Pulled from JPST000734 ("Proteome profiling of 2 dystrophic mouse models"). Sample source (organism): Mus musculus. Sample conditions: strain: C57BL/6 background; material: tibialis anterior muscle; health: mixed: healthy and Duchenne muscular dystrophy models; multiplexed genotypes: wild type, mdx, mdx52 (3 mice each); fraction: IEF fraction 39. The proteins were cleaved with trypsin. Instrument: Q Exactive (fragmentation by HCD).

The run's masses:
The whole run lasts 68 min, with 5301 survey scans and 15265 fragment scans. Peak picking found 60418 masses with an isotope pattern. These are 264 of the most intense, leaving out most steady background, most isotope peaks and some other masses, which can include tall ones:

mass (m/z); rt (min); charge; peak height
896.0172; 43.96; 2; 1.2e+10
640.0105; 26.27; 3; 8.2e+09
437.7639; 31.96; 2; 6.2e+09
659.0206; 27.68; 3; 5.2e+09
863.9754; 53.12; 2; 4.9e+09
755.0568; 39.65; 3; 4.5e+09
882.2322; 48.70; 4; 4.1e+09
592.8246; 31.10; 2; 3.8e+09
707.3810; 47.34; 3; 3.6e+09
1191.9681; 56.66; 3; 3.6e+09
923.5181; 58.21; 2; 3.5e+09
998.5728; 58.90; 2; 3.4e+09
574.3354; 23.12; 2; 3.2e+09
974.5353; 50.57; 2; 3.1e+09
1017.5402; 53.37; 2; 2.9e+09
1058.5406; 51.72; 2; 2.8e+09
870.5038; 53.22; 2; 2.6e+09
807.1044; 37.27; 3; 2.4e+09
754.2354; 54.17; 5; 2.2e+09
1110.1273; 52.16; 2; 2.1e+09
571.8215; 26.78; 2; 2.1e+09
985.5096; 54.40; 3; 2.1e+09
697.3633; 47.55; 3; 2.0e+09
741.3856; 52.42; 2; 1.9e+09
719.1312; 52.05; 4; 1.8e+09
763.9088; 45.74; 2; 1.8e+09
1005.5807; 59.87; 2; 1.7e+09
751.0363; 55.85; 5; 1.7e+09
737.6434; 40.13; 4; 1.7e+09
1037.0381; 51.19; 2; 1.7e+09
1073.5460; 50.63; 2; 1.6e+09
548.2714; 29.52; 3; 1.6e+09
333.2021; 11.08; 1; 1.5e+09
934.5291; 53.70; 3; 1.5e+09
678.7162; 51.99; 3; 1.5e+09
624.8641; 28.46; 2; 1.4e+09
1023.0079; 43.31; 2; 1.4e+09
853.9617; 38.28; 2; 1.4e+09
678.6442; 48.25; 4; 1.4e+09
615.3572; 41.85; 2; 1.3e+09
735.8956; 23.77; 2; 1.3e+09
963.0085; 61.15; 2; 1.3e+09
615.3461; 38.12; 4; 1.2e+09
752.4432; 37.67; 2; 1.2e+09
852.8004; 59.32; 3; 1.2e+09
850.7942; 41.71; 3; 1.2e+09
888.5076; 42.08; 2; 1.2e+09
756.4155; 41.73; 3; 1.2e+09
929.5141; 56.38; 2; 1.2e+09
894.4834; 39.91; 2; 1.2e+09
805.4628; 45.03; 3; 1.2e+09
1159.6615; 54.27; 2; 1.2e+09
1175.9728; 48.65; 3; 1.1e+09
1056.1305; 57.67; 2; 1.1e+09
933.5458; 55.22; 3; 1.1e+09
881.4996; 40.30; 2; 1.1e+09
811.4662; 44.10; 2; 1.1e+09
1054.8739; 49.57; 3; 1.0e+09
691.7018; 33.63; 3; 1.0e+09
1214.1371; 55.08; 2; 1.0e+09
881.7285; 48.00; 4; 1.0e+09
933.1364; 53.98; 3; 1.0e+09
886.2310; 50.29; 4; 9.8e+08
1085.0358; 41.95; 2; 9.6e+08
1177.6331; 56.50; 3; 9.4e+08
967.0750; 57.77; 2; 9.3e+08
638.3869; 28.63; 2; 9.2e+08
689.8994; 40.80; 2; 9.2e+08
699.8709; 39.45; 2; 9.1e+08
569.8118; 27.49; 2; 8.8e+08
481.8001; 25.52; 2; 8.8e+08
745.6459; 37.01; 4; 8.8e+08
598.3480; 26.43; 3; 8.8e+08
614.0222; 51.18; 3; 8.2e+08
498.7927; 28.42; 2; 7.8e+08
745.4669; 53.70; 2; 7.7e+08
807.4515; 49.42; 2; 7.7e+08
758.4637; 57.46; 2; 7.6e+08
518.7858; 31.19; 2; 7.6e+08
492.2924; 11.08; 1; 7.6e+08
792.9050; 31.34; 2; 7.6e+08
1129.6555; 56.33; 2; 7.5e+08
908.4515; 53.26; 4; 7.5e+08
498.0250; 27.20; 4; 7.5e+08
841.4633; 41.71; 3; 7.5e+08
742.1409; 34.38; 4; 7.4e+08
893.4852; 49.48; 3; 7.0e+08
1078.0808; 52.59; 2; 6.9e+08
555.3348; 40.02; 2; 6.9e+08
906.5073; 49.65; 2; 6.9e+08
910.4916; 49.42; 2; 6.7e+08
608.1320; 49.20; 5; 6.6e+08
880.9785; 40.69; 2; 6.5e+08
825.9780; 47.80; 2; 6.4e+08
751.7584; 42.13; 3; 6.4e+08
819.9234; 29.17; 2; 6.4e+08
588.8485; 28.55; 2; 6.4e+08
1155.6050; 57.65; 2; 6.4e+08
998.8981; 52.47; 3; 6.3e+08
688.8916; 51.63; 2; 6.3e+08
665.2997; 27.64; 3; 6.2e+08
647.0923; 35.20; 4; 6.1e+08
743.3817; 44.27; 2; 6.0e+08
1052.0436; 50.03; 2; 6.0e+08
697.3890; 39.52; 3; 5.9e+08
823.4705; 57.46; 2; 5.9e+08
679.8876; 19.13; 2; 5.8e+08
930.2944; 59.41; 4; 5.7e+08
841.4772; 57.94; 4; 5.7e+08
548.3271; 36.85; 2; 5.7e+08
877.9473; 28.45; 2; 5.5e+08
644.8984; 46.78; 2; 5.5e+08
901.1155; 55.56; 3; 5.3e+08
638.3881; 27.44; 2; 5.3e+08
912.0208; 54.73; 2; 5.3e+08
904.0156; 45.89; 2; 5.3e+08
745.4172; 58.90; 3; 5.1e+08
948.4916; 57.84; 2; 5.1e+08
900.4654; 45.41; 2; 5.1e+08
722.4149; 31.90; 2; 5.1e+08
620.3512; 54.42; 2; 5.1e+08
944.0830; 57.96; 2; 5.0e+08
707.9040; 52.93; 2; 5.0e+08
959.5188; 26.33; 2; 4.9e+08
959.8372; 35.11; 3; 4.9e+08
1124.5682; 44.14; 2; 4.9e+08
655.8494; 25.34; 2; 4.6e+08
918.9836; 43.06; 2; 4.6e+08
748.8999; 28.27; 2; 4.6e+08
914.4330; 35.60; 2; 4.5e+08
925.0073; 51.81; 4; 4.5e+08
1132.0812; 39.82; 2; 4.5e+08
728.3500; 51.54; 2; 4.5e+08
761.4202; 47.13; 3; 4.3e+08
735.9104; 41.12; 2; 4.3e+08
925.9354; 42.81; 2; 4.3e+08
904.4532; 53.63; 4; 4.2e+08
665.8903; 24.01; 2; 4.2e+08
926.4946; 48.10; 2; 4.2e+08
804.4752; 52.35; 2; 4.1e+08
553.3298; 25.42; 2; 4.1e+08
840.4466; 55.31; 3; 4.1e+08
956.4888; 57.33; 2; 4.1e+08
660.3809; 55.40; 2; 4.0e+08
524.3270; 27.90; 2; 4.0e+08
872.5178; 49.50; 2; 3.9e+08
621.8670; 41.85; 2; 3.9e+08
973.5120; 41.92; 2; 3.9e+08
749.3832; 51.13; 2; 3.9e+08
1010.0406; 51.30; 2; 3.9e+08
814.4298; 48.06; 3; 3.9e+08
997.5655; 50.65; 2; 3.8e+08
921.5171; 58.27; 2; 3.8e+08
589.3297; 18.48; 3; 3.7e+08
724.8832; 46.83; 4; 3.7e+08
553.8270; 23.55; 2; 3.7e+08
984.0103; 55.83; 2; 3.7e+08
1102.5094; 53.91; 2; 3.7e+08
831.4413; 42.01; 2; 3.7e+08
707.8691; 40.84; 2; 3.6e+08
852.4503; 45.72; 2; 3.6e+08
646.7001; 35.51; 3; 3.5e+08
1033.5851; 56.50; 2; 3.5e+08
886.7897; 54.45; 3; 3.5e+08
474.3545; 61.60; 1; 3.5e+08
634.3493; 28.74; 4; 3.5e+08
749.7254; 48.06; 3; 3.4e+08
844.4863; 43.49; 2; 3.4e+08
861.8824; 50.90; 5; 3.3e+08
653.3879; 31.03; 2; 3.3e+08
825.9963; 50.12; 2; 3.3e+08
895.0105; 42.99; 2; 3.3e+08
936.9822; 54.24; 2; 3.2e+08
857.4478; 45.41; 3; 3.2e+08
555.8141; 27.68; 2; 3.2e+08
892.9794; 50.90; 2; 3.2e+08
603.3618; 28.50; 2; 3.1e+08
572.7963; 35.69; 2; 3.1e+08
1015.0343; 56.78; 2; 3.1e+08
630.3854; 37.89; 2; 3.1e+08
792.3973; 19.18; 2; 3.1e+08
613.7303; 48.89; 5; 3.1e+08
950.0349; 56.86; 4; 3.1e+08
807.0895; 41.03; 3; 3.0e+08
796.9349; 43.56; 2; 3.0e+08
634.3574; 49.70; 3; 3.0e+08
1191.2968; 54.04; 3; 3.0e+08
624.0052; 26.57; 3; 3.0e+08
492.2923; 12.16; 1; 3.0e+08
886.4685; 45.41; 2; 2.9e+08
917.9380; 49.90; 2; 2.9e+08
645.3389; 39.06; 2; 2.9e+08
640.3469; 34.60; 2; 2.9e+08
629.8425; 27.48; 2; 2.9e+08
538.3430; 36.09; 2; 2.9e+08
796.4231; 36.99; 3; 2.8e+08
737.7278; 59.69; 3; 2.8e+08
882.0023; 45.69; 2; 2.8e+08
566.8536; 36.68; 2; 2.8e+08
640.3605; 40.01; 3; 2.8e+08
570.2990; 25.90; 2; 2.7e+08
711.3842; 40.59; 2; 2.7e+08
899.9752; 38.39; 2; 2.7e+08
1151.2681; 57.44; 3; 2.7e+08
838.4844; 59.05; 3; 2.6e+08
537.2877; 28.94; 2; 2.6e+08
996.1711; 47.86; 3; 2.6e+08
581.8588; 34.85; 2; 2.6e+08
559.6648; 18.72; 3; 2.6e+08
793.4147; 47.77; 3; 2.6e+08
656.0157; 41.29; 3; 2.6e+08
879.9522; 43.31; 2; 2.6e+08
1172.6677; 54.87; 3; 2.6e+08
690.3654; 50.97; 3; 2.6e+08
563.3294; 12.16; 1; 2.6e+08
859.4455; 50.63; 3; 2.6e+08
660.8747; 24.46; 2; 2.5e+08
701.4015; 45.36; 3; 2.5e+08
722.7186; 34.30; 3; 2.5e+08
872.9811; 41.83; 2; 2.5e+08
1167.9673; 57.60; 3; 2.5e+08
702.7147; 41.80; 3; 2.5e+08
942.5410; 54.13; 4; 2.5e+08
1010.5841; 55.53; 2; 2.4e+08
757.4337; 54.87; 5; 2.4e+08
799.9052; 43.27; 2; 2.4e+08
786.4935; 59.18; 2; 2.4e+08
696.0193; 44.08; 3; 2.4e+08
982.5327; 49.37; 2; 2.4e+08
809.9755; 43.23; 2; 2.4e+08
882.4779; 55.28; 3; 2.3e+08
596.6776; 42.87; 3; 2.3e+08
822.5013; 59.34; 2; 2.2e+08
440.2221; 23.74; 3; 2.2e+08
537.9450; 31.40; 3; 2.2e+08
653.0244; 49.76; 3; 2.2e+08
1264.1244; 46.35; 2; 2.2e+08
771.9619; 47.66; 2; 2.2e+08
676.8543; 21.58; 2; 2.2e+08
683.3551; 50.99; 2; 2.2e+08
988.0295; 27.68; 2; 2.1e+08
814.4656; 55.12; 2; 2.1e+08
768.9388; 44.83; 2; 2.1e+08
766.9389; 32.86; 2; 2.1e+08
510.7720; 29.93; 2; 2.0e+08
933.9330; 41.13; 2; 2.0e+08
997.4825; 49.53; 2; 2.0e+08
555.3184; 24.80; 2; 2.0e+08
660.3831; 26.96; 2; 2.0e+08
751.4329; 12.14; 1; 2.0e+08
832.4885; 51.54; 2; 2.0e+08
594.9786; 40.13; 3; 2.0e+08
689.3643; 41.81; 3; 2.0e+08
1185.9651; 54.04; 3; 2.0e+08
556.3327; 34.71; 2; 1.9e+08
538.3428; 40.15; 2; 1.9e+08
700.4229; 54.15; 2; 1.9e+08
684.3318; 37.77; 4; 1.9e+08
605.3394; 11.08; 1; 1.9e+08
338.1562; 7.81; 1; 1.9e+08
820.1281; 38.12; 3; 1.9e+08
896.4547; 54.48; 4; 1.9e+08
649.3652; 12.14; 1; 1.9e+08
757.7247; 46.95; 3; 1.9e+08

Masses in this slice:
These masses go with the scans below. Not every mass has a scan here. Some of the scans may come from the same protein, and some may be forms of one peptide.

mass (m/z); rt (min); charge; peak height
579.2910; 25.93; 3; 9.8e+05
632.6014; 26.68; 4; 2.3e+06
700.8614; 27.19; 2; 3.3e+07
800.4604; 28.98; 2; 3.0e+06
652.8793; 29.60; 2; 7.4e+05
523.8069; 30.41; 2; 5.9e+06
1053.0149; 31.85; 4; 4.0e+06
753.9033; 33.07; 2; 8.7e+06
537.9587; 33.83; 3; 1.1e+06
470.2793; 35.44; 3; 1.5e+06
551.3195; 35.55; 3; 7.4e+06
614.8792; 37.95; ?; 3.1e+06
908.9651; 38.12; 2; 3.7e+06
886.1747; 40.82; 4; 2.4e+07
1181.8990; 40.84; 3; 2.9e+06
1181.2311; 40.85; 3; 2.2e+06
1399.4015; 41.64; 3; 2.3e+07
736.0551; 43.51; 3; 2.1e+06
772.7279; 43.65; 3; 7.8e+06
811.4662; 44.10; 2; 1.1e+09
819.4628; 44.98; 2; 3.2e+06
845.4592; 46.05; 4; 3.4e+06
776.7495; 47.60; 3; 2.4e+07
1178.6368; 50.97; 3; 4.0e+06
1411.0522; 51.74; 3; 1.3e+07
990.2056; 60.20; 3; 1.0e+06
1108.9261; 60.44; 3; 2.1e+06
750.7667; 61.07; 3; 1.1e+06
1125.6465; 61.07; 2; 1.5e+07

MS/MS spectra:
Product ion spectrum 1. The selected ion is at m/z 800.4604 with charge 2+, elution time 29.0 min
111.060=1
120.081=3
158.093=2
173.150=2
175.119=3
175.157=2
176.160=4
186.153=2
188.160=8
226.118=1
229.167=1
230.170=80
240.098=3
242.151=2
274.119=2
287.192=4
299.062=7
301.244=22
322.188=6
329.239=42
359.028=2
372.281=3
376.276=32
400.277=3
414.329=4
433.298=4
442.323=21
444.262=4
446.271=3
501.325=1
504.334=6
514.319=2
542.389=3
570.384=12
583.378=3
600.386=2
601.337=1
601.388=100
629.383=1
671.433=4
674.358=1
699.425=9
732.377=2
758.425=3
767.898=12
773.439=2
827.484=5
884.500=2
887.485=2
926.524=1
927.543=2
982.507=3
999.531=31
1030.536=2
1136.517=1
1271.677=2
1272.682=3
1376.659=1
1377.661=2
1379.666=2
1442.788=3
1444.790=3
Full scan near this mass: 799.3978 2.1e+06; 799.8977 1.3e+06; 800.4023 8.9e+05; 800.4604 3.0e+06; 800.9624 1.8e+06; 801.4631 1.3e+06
Identified fragments: y1 +K(tmt) 376.276, y2 +Q 504.334, y3 +P 601.388, y5 +GD 773.439, y7 +EQ 1030.536, y9 +IQ 1271.677, b1 +(tmt)-V 329.239, b2 +I 442.323, b3 +Q 570.384, b4 +E 699.425, b5 +Q 827.484, b6 +G 884.500, b7 +D 999.531, y3-H2O 583.378, b7-NH3 982.507, a1 301.244, a2 414.329, a3 542.389, a4 671.433, internal-PQ 226.118, internal-IQ 242.151, intact tag 230.170, y9 isotope 1272.682
Best match: (tmt)-VIQEQGDPQK(tmt)
Reliability: 99%

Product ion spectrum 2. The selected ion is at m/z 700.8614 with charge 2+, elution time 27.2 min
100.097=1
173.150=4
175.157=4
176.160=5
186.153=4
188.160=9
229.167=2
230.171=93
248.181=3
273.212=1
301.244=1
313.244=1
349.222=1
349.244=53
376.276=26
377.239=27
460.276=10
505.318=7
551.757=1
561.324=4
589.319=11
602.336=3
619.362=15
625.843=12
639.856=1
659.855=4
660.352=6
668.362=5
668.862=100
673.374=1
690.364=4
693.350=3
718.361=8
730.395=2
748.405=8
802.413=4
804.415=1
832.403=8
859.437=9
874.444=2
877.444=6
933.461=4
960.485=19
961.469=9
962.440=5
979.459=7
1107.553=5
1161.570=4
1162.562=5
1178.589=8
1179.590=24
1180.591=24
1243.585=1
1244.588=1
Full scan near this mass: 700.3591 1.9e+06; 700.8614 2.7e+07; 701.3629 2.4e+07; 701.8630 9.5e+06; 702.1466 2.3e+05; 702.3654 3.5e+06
Identified fragments: y1 +K(tmt) 376.276, y2 +E 505.318, y3 +N 619.362, y4 +E 748.405, y5 +E 877.444, b1 +(tmt)-F 377.239, y3-NH3 602.336, y4-H2O 730.395, y5-H2O 859.437, y6-CH4SO 960.485, b2-CH4SO 460.276, b3-CH4SO 589.319, b4-CH4SO 718.361, b5-CH4SO 832.403, a1 349.244, p-CH4SO^2 668.862, intact tag 230.171
Best match: (tmt)-FM(ox)EENEK(tmt)
Reliability: 99%

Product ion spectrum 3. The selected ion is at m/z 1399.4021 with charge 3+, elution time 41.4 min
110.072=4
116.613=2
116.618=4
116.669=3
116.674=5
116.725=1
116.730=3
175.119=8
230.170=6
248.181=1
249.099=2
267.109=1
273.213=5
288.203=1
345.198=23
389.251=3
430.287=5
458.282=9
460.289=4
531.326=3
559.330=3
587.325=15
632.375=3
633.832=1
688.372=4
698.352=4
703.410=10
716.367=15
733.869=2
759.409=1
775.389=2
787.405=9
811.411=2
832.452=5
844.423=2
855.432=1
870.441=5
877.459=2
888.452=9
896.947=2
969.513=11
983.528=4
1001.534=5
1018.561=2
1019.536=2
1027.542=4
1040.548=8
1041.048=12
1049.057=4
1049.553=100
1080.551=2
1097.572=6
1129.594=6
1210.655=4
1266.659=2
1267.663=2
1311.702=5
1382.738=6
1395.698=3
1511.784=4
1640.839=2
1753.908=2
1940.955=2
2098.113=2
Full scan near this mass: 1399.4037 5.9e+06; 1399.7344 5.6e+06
Identified fragments: y10 1382.738, b2 +(tmt)-VE 458.282, b3 +T 559.330, b9 1129.594, b13 1511.784, b19 2098.113, y12-H2O^2 811.411, a2 430.287, intact tag 230.170
Best match: (tmt)-VETPTTPSSPSTPTFAPAVC(cam)LLAPC(cam)YLTGDSVRDK(tmt) as its M+2 isotope
Reliability: 60%
Other contenders: (tmt)-QPVHLASELPSGRLFHAAAVISDAMYIFGGTVDNNIR (prob. 10%)
More than one sequence is compatible with the scan.

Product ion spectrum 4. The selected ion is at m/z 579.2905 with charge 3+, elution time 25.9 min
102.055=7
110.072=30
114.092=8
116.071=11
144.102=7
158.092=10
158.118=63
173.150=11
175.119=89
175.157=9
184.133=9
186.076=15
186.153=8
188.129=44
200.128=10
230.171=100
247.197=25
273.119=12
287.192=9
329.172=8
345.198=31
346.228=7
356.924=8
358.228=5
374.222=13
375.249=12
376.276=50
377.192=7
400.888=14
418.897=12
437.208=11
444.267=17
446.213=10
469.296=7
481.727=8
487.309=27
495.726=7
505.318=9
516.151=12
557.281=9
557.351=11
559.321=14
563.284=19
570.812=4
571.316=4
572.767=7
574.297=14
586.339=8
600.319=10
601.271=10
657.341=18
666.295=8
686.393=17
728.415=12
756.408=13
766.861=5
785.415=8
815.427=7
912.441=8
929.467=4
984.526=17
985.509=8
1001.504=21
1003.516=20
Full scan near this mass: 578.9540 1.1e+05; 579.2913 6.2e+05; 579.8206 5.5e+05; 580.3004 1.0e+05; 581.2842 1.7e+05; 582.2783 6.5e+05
Identified fragments: y1 +K(tmt) 376.276, y2 +E 505.318, b1 +(tmt)-D 345.198, b2 +V 444.267, b3 +I 557.351, b4 +E 686.393, b6^2 +E(ca)H 495.726, b8^2 +GP 572.767, y2-H2O 487.309, y5-H2O 728.415, imm(E) 102.055, imm(H) 110.072, intact tag 230.171
Best match: (tmt)-DVIEEHGPSEK(tmt) + a calcium ion in place of two protons (+37.947 Da) (site open)
Reliability: 90%

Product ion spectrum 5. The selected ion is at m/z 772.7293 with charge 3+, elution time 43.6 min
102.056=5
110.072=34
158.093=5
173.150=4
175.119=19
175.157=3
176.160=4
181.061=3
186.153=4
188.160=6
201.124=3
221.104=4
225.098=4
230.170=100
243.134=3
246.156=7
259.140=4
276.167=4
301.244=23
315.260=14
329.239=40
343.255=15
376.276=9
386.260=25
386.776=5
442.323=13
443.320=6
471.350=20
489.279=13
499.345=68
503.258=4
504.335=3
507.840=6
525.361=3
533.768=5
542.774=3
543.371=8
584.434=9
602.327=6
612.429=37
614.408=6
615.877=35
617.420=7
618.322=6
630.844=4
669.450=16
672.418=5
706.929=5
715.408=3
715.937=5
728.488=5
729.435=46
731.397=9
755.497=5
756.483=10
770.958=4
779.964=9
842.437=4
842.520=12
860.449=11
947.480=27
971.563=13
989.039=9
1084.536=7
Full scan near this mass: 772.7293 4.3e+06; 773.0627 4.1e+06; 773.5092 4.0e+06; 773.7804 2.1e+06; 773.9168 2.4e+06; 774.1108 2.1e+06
Identified fragments: y1 +R 175.119, y2 +T 276.167, y4 +NV 489.279, y5 +E 618.322, y7 +EL 860.449, y8 +S 947.480, y9 +H 1084.536, y9^2 542.774, b1 +(tmt)-V 329.239, b2 +L 442.323, b3 +T 543.371, b4 +A 614.408, b5 +D 729.435, b6 +L 842.520, b7 +E 971.563, y1-NH3 158.093, y2-NH3 259.140, y7-H2O 842.437, y9-H2O^2 533.768, b3-H2O 525.361, a1 301.244, imm(E) 102.056, imm(H) 110.072, intact tag 230.170
Best match: (tmt)-VLTADLENM(ox)HSELENVTR
Reliability: 99%

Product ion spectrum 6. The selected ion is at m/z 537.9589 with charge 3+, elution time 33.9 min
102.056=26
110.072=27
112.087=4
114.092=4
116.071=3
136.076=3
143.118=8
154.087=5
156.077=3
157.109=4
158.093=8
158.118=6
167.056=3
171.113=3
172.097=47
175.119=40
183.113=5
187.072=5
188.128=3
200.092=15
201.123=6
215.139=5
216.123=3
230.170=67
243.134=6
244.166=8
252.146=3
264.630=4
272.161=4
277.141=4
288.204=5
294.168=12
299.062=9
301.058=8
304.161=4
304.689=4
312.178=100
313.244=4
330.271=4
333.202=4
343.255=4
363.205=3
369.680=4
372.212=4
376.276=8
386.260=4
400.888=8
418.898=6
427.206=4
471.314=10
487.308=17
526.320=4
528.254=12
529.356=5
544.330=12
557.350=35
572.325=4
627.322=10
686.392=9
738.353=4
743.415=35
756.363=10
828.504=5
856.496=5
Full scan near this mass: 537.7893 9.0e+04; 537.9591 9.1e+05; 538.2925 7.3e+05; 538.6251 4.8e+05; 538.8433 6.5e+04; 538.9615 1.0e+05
Identified fragments: y1 +R 175.119, y2 +H 312.178, y3 +D 427.206, y4 +T 528.254, y4^2 264.630, y5 +V 627.322, y6 +E 756.363, b2 +(tmt)-VK(succ) 557.350, b3 +E 686.392, b4 +G 743.415, b4^2 372.212, b5 +L 856.496, y1-H2O 157.109, y1-NH3 158.093, y2-H2O 294.168, y6-H2O 738.353, y6-H2O^2 369.680, b4-H2O^2 363.205, a2 529.356, a5 828.504, internal-GL-CO 143.118, internal-GL 171.113, internal-VT-H2O 183.113, internal-EG 187.072, internal-VT 201.123, internal-LE-CO 215.139, internal-LE 243.134, imm(E) 102.056, imm(H) 110.072, imm(R-NH3) 112.087, intact tag 230.170
Best match: (tmt)-VK(succ)EGLEVTDHR
Reliability: 90%

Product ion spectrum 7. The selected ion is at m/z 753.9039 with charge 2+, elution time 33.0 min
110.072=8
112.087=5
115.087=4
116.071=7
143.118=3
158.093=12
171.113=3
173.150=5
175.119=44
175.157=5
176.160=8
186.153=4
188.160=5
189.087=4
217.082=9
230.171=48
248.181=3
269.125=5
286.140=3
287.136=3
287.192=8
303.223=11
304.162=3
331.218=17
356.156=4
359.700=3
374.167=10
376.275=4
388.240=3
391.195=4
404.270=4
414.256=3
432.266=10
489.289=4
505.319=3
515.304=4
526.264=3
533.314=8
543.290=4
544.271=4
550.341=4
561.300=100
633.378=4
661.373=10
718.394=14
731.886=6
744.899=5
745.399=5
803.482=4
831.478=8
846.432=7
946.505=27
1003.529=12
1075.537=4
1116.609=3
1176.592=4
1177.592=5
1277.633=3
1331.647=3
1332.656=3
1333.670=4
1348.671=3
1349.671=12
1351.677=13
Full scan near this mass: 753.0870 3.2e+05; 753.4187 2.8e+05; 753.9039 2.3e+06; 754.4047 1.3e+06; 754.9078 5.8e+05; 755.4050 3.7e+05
Identified fragments: y1 +R 175.119, y2 +E 304.162, y3 +S 391.195, y5 +GL 561.300, y8 +GLD 846.432, y10 +TQ 1075.537, y11 +T 1176.592, b1 +(tmt)-T 331.218, b2 +T 432.266, b3 +T 533.314, b4 +Q 661.373, b5 +G 718.394, b6 +L 831.478, b7 +D 946.505, b8 +G 1003.529, b9 +L 1116.609, y1-NH3 158.093, y2-NH3 287.136, y3-NH3 374.167, y5-H2O 543.290, y5-NH3 544.271, b2-H2O 414.256, b3-H2O 515.304, a1 303.223, a2 404.270, a3 505.319, a4 633.378, a6 803.482, p-H2O^2 744.899, internal-GL-CO 143.118, internal-GL 171.113, internal-SE-CO 189.087, internal-SE 217.082, internal-GLD 286.140, imm(R-NH3) 112.087, intact tag 230.171, p-H2O^2 isotope 745.399, y11 isotope 1177.592
Best match: (tmt)-TTTQGLDGLSER
Reliability: 99%

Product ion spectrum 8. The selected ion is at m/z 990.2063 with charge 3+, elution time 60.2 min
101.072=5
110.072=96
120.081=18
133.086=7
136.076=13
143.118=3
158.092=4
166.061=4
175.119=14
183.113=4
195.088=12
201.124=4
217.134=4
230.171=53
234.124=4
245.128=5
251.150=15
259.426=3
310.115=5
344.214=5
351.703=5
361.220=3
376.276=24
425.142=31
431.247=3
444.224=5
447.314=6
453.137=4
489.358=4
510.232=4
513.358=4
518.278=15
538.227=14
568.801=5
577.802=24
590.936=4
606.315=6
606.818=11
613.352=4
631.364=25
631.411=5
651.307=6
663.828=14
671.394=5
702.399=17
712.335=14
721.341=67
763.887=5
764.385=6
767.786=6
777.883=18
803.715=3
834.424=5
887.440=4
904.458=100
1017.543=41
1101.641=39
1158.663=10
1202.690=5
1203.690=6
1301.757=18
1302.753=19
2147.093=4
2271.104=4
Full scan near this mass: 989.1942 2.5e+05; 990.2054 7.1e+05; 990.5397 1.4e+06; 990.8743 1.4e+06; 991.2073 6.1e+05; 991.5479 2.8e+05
Identified fragments: y1 +R 175.119, y10 1101.641, y11 +T 1202.690, y12 +V 1301.757, b1 +(tmt)-N 344.214, b2 +S 431.247, b3 +S 518.278, b4 +I 631.364, b5 +A 702.399, b7 +SD 904.458, b8 +I 1017.543, b9^2 +H 577.802, b10^2 +G 606.315, b11^2 +D 663.828, b12^2 +D 721.341, b13^2 +L 777.883, b14^2 +I 834.424, y1-NH3 158.092, b4-H2O 613.352, b9-H2O^2 568.801, b12-H2O^2 712.335, internal-SI-H2O 183.113, internal-HG 195.088, internal-SI 201.124, internal-PF-CO 217.134, internal-PF 245.128, internal-IH 251.150, internal-HGD 310.115, internal-HGDD 425.142, internal-PFAQ 444.224, imm(Q) 101.072, imm(H) 110.072, imm(F) 120.081, intact tag 230.171, y11 isotope 1203.690, y12 isotope 1302.753
Best match: (tmt)-NSSIASDIHGDDLIVTPFAQVLASLR
Reliability: 99%

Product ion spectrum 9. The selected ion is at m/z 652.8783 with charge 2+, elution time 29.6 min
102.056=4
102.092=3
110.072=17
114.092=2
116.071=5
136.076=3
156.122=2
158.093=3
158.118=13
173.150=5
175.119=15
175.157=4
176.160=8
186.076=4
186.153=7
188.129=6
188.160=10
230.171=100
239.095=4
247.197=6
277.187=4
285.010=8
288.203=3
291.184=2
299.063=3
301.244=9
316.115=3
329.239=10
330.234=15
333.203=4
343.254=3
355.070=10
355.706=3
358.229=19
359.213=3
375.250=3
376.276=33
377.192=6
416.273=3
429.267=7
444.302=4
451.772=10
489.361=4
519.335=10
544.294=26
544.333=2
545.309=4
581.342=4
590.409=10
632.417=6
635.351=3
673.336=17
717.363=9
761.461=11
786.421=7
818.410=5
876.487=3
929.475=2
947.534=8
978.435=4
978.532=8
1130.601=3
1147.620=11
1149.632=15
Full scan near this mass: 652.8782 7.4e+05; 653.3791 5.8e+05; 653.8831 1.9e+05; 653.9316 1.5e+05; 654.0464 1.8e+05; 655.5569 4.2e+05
Identified fragments: y1 +K(tmt) 376.276, y2 +E(me) 519.335, y3 +I 632.417, y4 +E 761.461, y5 +D 876.487, y6 +A 947.534, b1 +(tmt)-Q 358.229, b2 +A 429.267, b3 +D 544.294, b4 +E 673.336, b5 +I 786.421, b6 +E(me) 929.475, a1 330.234, internal-ADE 316.115, imm(E) 102.056, intact tag 230.171
Best match: (tmt)-QADEIE(me)K(tmt)
Reliability: 90%

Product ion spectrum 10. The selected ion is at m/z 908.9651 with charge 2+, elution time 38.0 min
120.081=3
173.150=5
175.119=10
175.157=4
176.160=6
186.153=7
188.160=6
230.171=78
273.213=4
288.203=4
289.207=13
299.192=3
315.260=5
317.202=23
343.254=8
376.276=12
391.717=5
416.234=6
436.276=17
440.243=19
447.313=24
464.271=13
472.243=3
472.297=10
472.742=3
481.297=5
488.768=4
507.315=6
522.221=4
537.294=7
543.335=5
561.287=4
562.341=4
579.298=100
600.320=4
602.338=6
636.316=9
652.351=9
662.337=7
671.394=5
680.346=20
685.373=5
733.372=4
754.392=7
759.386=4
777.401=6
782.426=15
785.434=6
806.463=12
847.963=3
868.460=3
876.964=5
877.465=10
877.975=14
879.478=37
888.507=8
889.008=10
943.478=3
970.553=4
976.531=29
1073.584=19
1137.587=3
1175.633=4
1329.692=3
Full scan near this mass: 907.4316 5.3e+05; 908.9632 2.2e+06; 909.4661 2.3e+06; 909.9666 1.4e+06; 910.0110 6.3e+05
Identified fragments: y1 +K(tmt) 376.276, y3 +D(-h2o)E 602.338, y6 +PPM(ox) 943.478, y6^2 472.243, y8 +PP 1137.587, b1 +(tmt)-S 317.202, b2 +F 464.271, b3 +D 579.298, b4 +T 680.346, b5 +P 777.401, y4-CH4SO 685.373, y5-CH4SO 782.426, y6-CH4SO 879.478, y6-CH4SO^2 440.243, y7-CH4SO 976.531, y8-CH4SO 1073.584, b3-H2O 561.287, b4-H2O 662.337, b5-H2O 759.386, a1 289.207, a2 436.276, a4 652.351, p-CH4SO^2 876.964, imm(F) 120.081, intact tag 230.171, y6^2 isotope 472.742, p-CH4SO^2 isotope 877.465, p-CH4SO^2 2nd isotope 877.975
Best match: (tmt)-SFDTPPPPM(ox)D(-h2o)EK(tmt)
Reliability: 70%
Other contenders: (tmt)-SFDTPPPPM(ox)DE(-h2o)K(tmt) (prob. 10%)
The doubt is over which residue is modified.

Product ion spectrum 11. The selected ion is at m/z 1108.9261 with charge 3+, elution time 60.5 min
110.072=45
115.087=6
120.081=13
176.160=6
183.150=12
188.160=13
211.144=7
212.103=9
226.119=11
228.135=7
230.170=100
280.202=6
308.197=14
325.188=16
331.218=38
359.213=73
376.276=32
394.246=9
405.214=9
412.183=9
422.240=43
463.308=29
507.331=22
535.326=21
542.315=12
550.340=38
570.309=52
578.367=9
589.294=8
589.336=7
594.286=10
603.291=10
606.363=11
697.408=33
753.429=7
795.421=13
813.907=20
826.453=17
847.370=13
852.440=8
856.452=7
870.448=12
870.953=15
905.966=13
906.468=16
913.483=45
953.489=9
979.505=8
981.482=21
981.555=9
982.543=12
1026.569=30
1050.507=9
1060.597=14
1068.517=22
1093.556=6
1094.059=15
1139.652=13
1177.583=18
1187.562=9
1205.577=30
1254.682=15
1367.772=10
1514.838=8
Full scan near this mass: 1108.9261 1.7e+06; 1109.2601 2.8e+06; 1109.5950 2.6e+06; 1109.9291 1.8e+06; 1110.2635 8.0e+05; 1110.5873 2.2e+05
Identified fragments: y1 +K(tmt) 376.276, y2 +S 463.308, y3 +S 550.340, y4 +F 697.408, y5 +E 826.453, y6 +S 913.483, y7 +L 1026.569, y8 +I 1139.652, y9 +D 1254.682, y10 +L 1367.772, y11 +F 1514.838, y17^2 1060.597, b1 +(tmt)-E 359.213, b3 +PN 570.309, b5 +PQ 795.421, b6 +G 852.440, b7 +E 981.482, b8 +S 1068.517, b9 +H 1205.577, b9^2 603.291, b13^2 813.907, b14^2 +L 870.448, b15^2 +A 905.966, b16^2 +F 979.505, b18^2 +LD 1093.556, y5-NH3^2 405.214, b8-H2O 1050.507, b9-H2O 1187.562, b9-H2O^2 594.286, a1 331.218, a3 542.315, a7 953.489, a9 1177.583, internal-PL-CO 183.150, internal-PL 211.144, internal-PN 212.103, internal-PQ 226.119, internal-LN 228.135, internal-PPL 308.197, internal-PLN 325.188, internal-PQGE 412.183, internal-PPLN 422.240, internal-PPLNL 535.326, internal-PPLNLA 606.363, imm(H) 110.072, imm(F) 120.081, intact tag 230.170, b14^2 isotope 870.953, b15^2 isotope 906.468, b18^2 isotope 1094.059
Best match: (tmt)-EPNPQGESHPPLNLAFLDILSEFSSK(tmt)
Reliability: 99%

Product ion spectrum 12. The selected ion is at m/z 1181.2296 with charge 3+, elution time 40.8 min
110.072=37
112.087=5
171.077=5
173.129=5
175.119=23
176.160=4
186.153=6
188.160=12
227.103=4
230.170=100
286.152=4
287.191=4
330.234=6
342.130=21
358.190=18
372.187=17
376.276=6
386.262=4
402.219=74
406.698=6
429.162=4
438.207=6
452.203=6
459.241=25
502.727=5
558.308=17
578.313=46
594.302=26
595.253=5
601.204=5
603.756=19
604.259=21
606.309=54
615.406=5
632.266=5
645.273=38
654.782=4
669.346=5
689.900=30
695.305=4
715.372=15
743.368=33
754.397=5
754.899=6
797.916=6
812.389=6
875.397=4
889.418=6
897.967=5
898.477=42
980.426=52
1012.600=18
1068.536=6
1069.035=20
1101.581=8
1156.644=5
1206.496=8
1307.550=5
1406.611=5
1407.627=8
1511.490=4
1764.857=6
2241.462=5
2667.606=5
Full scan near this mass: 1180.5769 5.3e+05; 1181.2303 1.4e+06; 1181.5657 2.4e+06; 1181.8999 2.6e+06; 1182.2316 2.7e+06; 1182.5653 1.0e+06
Identified fragments: y1 +R 175.119, y4 +YQQ 594.302, y7 +PC(cam)E 980.426, y8^2 +K(tmt) 669.346, y10^2 +GL 754.397, y11^2 +S 797.916, y13^2 +SI 897.967, y16^2 +PED 1068.536, b1 +(tmt)-G 287.191, b2 +D 402.219, b3 +G 459.241, b4 +F 606.309, b5 +H 743.368, b5^2 372.187, b6^2 +C(cam) 452.203, b7^2 +T 502.727, b9 +SD 1206.496, b9^2 603.756, b10 +T 1307.550, b11 +V 1406.611, y2-NH3 286.152, b10-H2O^2 645.273, a4 578.313, a5 715.372, internal-PE 227.103, internal-PED 342.130, internal-PEDS 429.162, internal-SGLK(tmt) 615.406, imm(H) 110.072, imm(R-NH3) 112.087, intact tag 230.170, b9^2 isotope 604.259, y10^2 isotope 754.899
Best match: (tmt)-GDGFHC(cam)TSDTVPEDSISGLK(tmt)PC(cam)EYQQR
Reliability: 99%

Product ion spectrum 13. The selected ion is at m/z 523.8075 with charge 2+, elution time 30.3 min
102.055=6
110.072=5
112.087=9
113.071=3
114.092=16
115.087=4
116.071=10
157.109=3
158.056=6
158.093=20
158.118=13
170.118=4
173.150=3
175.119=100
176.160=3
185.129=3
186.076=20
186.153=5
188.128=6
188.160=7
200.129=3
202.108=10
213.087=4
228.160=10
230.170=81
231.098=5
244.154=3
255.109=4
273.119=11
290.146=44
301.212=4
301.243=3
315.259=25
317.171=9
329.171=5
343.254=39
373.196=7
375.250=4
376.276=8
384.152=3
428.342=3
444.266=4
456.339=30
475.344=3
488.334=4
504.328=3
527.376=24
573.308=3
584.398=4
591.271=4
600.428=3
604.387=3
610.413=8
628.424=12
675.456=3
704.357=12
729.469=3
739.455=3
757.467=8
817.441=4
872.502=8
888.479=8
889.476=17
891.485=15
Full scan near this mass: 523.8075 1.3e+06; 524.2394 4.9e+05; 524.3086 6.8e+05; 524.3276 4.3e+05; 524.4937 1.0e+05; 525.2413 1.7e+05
Identified fragments: y1 +R 175.119, y2 +D 290.146, y5 +ATE 591.271, y6 +L 704.357, b1 +(tmt)-I 343.254, b2 +L 456.339, b3 +A 527.376, b4 +T 628.424, b5 +E 757.467, y1-H2O 157.109, y1-NH3 158.093, y2-NH3 273.119, b4-H2O 610.413, b5-H2O 739.455, a1 315.259, a2 428.342, a4 600.428, a5 729.469, internal-LA 185.129, internal-TE-H2O 213.087, internal-TE 231.098, imm(E) 102.055, imm(R-NH3) 112.087, intact tag 230.170
Best match: (tmt)-ILATEDR
Reliability: 99%

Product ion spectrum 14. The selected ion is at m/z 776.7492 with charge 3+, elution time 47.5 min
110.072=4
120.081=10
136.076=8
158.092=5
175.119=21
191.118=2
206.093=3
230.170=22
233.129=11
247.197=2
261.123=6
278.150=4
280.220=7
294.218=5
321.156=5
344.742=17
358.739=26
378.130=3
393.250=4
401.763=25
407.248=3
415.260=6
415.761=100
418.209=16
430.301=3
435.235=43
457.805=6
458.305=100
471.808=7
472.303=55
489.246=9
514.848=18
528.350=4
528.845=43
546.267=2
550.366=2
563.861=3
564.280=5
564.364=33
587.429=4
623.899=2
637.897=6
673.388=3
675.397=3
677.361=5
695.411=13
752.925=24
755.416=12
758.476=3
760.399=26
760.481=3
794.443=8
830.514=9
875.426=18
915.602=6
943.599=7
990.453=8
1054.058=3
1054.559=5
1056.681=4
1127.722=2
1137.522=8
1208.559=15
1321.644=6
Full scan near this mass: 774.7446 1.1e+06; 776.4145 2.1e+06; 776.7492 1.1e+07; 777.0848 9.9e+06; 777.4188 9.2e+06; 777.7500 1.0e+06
Identified fragments: y1 +R 175.119, y3 +PY 435.235, y4 +E 564.280, y5 +I 677.361, b1 +(tmt)-K(tmt) 587.429, b1^2 294.218, b2^2 +E 358.739, b3 +N 830.514, b3^2 415.761, b4 +I 943.599, b4^2 472.303, b5 +I 1056.681, b5^2 528.845, b6 +A 1127.722, b6^2 564.364, b7^2 +F 637.897, b8^2 +D 695.411, b9^2 +D 752.925, y1-NH3 158.092, y2-NH3 321.156, y3-NH3 418.209, y4-H2O 546.267, y6-CH4SO 760.399, y7-CH4SO 875.426, y8-CH4SO 990.453, y9-CH4SO 1137.522, y10-CH4SO 1208.559, y11-CH4SO 1321.644, b3-NH3^2 407.248, a4 915.602, p-CH4SO^3 755.416, internal-PY-CO 233.129, internal-PY 261.123, internal-FDD 378.130, imm(F) 120.081, imm(Y) 136.076, intact tag 230.170
Best match: (tmt)-K(tmt)ENIIAFDDM(ox)IEPYR
Reliability: 99%

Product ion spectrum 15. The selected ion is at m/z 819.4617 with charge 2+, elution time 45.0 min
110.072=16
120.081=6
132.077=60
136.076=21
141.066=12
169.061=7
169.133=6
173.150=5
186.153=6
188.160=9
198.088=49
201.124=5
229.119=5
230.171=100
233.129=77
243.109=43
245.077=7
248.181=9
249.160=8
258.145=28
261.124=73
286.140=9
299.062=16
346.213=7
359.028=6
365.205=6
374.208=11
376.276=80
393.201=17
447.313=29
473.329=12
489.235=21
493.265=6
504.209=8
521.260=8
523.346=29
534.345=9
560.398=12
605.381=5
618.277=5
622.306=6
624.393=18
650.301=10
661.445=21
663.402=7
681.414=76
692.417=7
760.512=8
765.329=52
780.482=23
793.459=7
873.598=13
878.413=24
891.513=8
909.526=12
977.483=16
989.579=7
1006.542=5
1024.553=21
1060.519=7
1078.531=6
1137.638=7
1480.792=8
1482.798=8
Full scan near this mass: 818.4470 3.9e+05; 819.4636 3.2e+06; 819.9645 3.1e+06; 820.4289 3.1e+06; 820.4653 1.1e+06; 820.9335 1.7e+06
Identified fragments: y1 +K(tmt) 376.276, y2 +A 447.313, y3 +L 560.398, y4 +T 661.445, y5 +V 760.512, y6 +L 873.598, b1 +(tmt)-M(diox) 393.201, b2 +Q 521.260, b3 +E 650.301, b4 +D 765.329, b5 +L 878.413, b6 +V 977.483, b7 +T 1078.531, b7-H2O 1060.519, a1 365.205, a2 493.265, a3 622.306, intact tag 230.171
Best match: (tmt)-M(diox)QEDLVTLAK(tmt)
Reliability: 90%

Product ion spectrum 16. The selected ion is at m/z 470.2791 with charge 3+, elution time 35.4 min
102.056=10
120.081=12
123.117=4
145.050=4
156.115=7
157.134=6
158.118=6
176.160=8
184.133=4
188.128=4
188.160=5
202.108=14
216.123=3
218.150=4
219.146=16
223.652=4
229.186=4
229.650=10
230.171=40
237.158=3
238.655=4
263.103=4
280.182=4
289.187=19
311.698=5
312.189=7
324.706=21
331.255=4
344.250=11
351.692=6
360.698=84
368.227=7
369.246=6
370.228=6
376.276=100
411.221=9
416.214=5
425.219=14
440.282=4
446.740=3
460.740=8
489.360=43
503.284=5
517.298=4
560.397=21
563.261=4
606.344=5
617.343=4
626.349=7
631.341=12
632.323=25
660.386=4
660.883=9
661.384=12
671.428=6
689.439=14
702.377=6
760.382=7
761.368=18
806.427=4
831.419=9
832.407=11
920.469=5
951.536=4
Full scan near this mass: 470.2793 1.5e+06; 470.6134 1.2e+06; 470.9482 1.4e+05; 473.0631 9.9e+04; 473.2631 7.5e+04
Identified fragments: y1 +K(tmt) 376.276, y2 +L 489.360, y3 +A 560.397, y4 +E 689.439, b3 +(tmt)-NYV 606.344, b6 +NEA 920.469, y4-H2O 671.428, b4-H2O 702.377, b5-H2O 831.419, b5-NH3 832.407, imm(E) 102.056, intact tag 230.171
Best match: (tmt)-NYVNEALK(tmt)
Reliability: 99%

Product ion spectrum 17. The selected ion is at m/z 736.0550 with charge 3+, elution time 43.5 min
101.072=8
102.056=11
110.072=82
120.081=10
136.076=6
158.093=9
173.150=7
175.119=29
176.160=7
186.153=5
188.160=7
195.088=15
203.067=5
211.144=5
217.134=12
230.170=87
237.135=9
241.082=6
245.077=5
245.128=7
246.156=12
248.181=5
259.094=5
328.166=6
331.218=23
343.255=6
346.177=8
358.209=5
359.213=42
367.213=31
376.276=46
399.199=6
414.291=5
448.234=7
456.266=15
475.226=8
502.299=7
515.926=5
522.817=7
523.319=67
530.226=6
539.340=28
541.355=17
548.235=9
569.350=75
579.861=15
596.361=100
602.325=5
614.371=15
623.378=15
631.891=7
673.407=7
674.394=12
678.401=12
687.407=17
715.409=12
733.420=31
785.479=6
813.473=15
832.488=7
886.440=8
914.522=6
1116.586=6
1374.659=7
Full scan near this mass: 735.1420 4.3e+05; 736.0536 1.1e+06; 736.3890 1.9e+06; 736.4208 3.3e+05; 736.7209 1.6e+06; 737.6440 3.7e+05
Identified fragments: y1 +K(tmt) 376.276, y2 +Y 539.340, y3 +G 596.361, y4 +H 733.420, y4^2 367.213, y5 +V 832.488, b1 +(tmt)-E 359.213, b2 +P 456.266, b3 +L 569.350, b5 +PF 813.473, b6 +T 914.522, b8 +SN(deam) 1116.586, b10 +EE 1374.659, y4-H2O 715.409, a1 331.218, a3 541.355, a5 785.479, internal-HG 195.088, internal-SN(deam) 203.067, internal-PL 211.144, internal-PF-CO 217.134, internal-VH 237.135, internal-EE-H2O 241.082, internal-N(deam)E 245.077, internal-PF 245.128, internal-EE 259.094, internal-PFT-H2O 328.166, internal-PFT 346.177, internal-PFTSN(deam) 548.235, imm(E) 102.056, imm(H) 110.072, imm(F) 120.081, imm(Y) 136.076, intact tag 230.170
Best match: (tmt)-EPLPFTSN(deam)EEVHGYK(tmt)
Reliability: 95%

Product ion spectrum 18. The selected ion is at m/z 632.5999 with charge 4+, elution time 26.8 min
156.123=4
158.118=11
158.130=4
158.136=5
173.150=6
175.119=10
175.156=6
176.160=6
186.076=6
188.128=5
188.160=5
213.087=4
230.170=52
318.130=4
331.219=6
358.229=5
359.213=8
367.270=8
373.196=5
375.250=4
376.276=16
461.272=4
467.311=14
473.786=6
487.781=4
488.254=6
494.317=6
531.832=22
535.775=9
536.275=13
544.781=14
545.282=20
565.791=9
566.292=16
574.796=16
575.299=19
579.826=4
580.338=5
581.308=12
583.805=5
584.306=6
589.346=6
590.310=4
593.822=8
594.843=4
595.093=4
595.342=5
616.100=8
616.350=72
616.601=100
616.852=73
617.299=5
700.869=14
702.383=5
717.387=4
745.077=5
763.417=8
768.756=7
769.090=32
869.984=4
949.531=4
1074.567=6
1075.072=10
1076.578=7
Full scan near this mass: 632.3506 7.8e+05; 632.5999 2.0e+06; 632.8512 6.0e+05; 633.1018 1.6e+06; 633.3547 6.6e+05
Identified fragments: y1 +K(tmt) 376.276, y2^2 +K(tmt) 367.270, y4^2 +AE 467.311, y5^2 +E 531.832, y6^2 +D 589.346, b1 +(tmt)-E 359.213, b2 +E 488.254, b3 +E 617.299, b4^2 +K(tmt) 487.781, y6-H2O^2 580.338, a1 331.219, p-CH4SO^4 616.350, intact tag 230.170, p-CH4SO^4 isotope 616.601, p-CH4SO^4 2nd isotope 616.852
Best match: (tmt)-EEEK(tmt)M(ox)EVDEAEK(tmt)K(tmt) as its M+1 isotope
Reliability: 90%

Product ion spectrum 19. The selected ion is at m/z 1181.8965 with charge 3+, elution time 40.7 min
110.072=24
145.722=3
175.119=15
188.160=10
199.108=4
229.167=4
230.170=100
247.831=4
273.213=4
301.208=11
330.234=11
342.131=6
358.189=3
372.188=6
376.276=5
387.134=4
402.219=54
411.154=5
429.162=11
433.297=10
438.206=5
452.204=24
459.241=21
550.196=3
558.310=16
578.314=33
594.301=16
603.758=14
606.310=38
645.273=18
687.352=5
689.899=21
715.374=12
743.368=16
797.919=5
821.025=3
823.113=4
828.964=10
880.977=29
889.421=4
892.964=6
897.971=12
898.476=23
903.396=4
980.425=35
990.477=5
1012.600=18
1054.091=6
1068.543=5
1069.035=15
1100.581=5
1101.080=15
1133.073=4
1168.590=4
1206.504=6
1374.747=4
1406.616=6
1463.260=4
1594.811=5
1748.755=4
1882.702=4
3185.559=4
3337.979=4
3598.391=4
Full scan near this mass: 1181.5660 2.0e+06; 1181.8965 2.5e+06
Identified fragments: y1 +R 175.119, y4 +YQQ 594.301, y7 +PC(cam)E 980.425, y11 1594.811, y11^2 797.919, y13^2 +SI 897.971, y16^2 +PED 1068.543, y18^2 +TV 1168.590, b2 +(tmt)-GD 402.219, b3 +G 459.241, b4 +F 606.310, b5 +H 743.368, b5^2 372.188, b6 +C(cam) 903.396, b6^2 452.204, b9 +TSD 1206.504, b9^2 603.758, b11 +TV 1406.616, b10-H2O^2 645.273, a4 578.314, a5 715.374, internal-PED 342.131, internal-PC(cam)E 387.134, internal-PEDS 429.162, internal-PC(cam)EY 550.196, imm(H) 110.072, intact tag 230.170, y13^2 isotope 898.476, y16^2 isotope 1069.035
Best match: (tmt)-GDGFHC(cam)TSDTVPEDSISGLK(tmt)PC(cam)EYQQR as its M+2 isotope
Reliability: 90%

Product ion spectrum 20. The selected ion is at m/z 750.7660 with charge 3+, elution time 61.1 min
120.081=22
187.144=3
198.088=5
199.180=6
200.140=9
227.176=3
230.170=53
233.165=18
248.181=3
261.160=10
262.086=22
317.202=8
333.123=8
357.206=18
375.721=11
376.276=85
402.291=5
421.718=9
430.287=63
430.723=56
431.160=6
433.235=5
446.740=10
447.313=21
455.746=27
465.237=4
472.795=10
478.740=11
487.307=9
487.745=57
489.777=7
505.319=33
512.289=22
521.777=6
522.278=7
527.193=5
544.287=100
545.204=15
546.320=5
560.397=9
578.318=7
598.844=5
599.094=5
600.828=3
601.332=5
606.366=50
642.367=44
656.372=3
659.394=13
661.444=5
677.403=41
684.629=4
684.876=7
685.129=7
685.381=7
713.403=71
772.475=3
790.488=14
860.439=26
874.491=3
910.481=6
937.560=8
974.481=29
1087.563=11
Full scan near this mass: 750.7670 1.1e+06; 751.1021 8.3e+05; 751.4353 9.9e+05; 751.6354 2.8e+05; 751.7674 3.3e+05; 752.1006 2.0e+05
Identified fragments: y1 +K(tmt) 376.276, y2 +E 505.319, y3 +T 606.366, y4 +A 677.403, y5 +L 790.488, y6 +F 937.560, b1 +(tmt)-S 317.202, b2 +I 430.287, b4 +PD 642.367, b5 +A 713.403, b6 +M(ox) 860.439, b7 +N 974.481, b8 +L 1087.563, y2-H2O 487.307, y4-H2O 659.394, y5-H2O 772.475, b7-CH4SO 910.481, a2 402.291, internal-LI-CO 199.180, internal-LI 227.176, internal-LF-CO 233.165, internal-LF 261.160, internal-M(ox)N 262.086, internal-AM(ox)N 333.123, internal-PDAM(ox) 431.160, internal-PDAM(ox)N 545.204, imm(F) 120.081, intact tag 230.170
Best match: (tmt)-SIPDAM(ox)NLILFLATEK(tmt)
Reliability: 99%

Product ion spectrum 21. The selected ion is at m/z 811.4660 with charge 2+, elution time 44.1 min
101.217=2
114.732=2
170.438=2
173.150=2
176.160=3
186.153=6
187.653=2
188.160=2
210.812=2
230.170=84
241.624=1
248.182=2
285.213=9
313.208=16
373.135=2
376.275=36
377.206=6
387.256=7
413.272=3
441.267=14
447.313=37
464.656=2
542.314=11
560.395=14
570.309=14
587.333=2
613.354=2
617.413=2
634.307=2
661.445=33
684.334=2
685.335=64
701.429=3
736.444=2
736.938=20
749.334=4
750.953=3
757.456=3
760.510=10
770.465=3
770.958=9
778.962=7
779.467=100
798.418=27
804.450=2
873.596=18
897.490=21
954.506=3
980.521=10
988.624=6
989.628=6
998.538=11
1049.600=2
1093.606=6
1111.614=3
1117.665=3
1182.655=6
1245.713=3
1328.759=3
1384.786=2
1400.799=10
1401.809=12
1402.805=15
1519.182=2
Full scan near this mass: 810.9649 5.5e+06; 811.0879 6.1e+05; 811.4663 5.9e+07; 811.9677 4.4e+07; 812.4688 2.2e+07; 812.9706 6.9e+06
Relative to scan 15, the neutral mass is about 15.99 Da lighter. Recurring here: scan 15's y1, y2, y3, y4, y5 and y6. Moved by the same mass: that scan's b1 to 377.206, b3 to 634.307, b4 to 749.334.
Identified fragments: y1 +K(tmt) 376.275, y2 +A 447.313, y3 +L 560.395, y4 +T 661.445, y5 +V 760.510, y6 +L 873.596, y7 +D 988.624, y8 +E 1117.665, b1 +(tmt)-M(ox) 377.206, b3 +QE 634.307, b4 +D 749.334, b2-CH4SO 441.267, b3-CH4SO 570.309, b4-CH4SO 685.335, b5-CH4SO 798.418, b6-CH4SO 897.490, b7-CH4SO 998.538, b8-CH4SO 1111.614, b9-CH4SO 1182.655, p-CH4SO^2 779.467, internal-QED 373.135, intact tag 230.170, y7 isotope 989.628
Best match: (tmt)-M(ox)QEDLVTLAK(tmt)
Reliability: 99%

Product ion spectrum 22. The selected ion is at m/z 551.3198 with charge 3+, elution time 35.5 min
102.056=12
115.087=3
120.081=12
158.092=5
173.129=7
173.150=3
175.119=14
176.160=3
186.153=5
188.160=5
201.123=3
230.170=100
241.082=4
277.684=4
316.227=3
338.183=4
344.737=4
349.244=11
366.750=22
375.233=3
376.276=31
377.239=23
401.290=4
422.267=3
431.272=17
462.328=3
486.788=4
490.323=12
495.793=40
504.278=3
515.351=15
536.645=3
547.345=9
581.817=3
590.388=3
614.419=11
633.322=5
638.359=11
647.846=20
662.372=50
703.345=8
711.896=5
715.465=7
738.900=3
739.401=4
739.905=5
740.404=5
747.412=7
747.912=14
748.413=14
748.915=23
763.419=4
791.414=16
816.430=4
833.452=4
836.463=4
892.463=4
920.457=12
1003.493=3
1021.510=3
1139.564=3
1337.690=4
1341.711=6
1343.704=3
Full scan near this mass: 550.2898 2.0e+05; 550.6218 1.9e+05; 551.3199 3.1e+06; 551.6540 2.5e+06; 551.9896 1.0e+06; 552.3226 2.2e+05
Identified fragments: y1 +K(tmt) 376.276, y3^2 +VR 316.227, y4^2 +T 366.750, y5^2 +E 431.272, y6^2 +E 495.793, y8^2 +GD 581.817, y9^2 +L 638.359, b1 +(tmt)-F 377.239, b2 +L 490.323, b3 +G 547.345, b4 +D 662.372, b5 +E 791.414, b6 +E 920.457, b7 +T 1021.510, y2-NH3 515.351, y3-NH3 614.419, y4-NH3 715.465, y5-H2O^2 422.267, y6-H2O^2 486.788, b7-H2O 1003.493, a1 349.244, a2 462.328, a5 763.419, a6 892.463, internal-TV-CO 173.129, internal-TV 201.123, imm(E) 102.056, imm(F) 120.081, intact tag 230.170
Best match: (tmt)-FLGDEETVRK(tmt)
Reliability: 99%

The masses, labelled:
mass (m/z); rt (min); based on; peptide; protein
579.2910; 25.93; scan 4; (tmt)-DVIEEHGPSEK(tmt) with a calcium ion in place of two protons (+37.947 Da); the site is not settled; Fxr1
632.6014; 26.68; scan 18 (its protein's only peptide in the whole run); (tmt)-EEEK(tmt)M(ox)EVDEAEK(tmt)K(tmt) as its M+1 isotope; Psmd1 (rests on one peptide)
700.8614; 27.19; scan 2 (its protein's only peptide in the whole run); (tmt)-FM(ox)EENEK(tmt); Bcap29 (rests on one peptide)
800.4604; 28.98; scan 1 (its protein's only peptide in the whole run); (tmt)-VIQEQGDPQK(tmt); Pcnt (rests on one peptide)
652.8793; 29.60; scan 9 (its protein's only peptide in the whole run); (tmt)-QADEIE(me)K(tmt); Arpc4 (rests on one peptide)
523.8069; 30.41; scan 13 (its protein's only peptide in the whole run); (tmt)-ILATEDR; Rab9a (rests on one peptide)
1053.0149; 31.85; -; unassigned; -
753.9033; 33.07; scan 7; (tmt)-TTTQGLDGLSER; Aldoa
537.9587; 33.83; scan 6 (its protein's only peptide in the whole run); (tmt)-VK(succ)EGLEVTDHR; Acacb (rests on one peptide)
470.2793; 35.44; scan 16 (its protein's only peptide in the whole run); (tmt)-NYVNEALK(tmt); Kl (rests on one peptide)
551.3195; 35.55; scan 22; (tmt)-FLGDEETVRK(tmt); Pgam2 (or a close relative)
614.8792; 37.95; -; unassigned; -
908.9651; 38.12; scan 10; (tmt)-SFDTPPPPM(ox)D(-h2o)EK(tmt) (site uncertain); Pgam2
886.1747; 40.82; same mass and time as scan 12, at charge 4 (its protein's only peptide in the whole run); (tmt)-GDGFHC(cam)TSDTVPEDSISGLK(tmt)PC(cam)EYQQR; Nid2 (rests on one peptide)
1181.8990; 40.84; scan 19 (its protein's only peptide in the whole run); (tmt)-GDGFHC(cam)TSDTVPEDSISGLK(tmt)PC(cam)EYQQR as its M+2 isotope; Nid2 (rests on one peptide)
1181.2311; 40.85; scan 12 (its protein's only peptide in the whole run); (tmt)-GDGFHC(cam)TSDTVPEDSISGLK(tmt)PC(cam)EYQQR; Nid2 (rests on one peptide)
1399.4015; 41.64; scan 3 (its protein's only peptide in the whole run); (tmt)-VETPTTPSSPSTPTFAPAVC(cam)LLAPC(cam)YLTGDSVRDK(tmt) as its M+2 isotope (uncertain); Tcea3, if the peptide is right (rests on one peptide)
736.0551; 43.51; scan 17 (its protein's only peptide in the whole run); (tmt)-EPLPFTSN(deam)EEVHGYK(tmt); Ttn (rests on one peptide)
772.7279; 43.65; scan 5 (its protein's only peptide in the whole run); (tmt)-VLTADLENM(ox)HSELENVTR; Myo18b (rests on one peptide)
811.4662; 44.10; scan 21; (tmt)-M(ox)QEDLVTLAK(tmt); Cacna2d1
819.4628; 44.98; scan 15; (tmt)-M(diox)QEDLVTLAK(tmt); Cacna2d1
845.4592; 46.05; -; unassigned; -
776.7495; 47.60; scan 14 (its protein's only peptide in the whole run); (tmt)-K(tmt)ENIIAFDDM(ox)IEPYR; Slc12a2 (rests on one peptide)
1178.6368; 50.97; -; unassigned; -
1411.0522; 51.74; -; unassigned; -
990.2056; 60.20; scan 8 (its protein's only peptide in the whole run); (tmt)-NSSIASDIHGDDLIVTPFAQVLASLR; Pde4d (rests on one peptide)
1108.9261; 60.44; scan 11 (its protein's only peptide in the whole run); (tmt)-EPNPQGESHPPLNLAFLDILSEFSSK(tmt); Stag2 (rests on one peptide)
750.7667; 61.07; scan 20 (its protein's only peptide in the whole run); (tmt)-SIPDAM(ox)NLILFLATEK(tmt); Lrpprc (rests on one peptide)
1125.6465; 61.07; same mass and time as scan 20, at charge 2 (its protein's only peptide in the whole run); (tmt)-SIPDAM(ox)NLILFLATEK(tmt); Lrpprc (rests on one peptide)

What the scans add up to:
- Scans 10 and 22: 2 peptides of Phosphoglycerate mutase 2 (Pgam2, O70250). These scans cover residues 118-129 and 232-241 of its 253 residues. 1 of the peptides could also come from a close relative.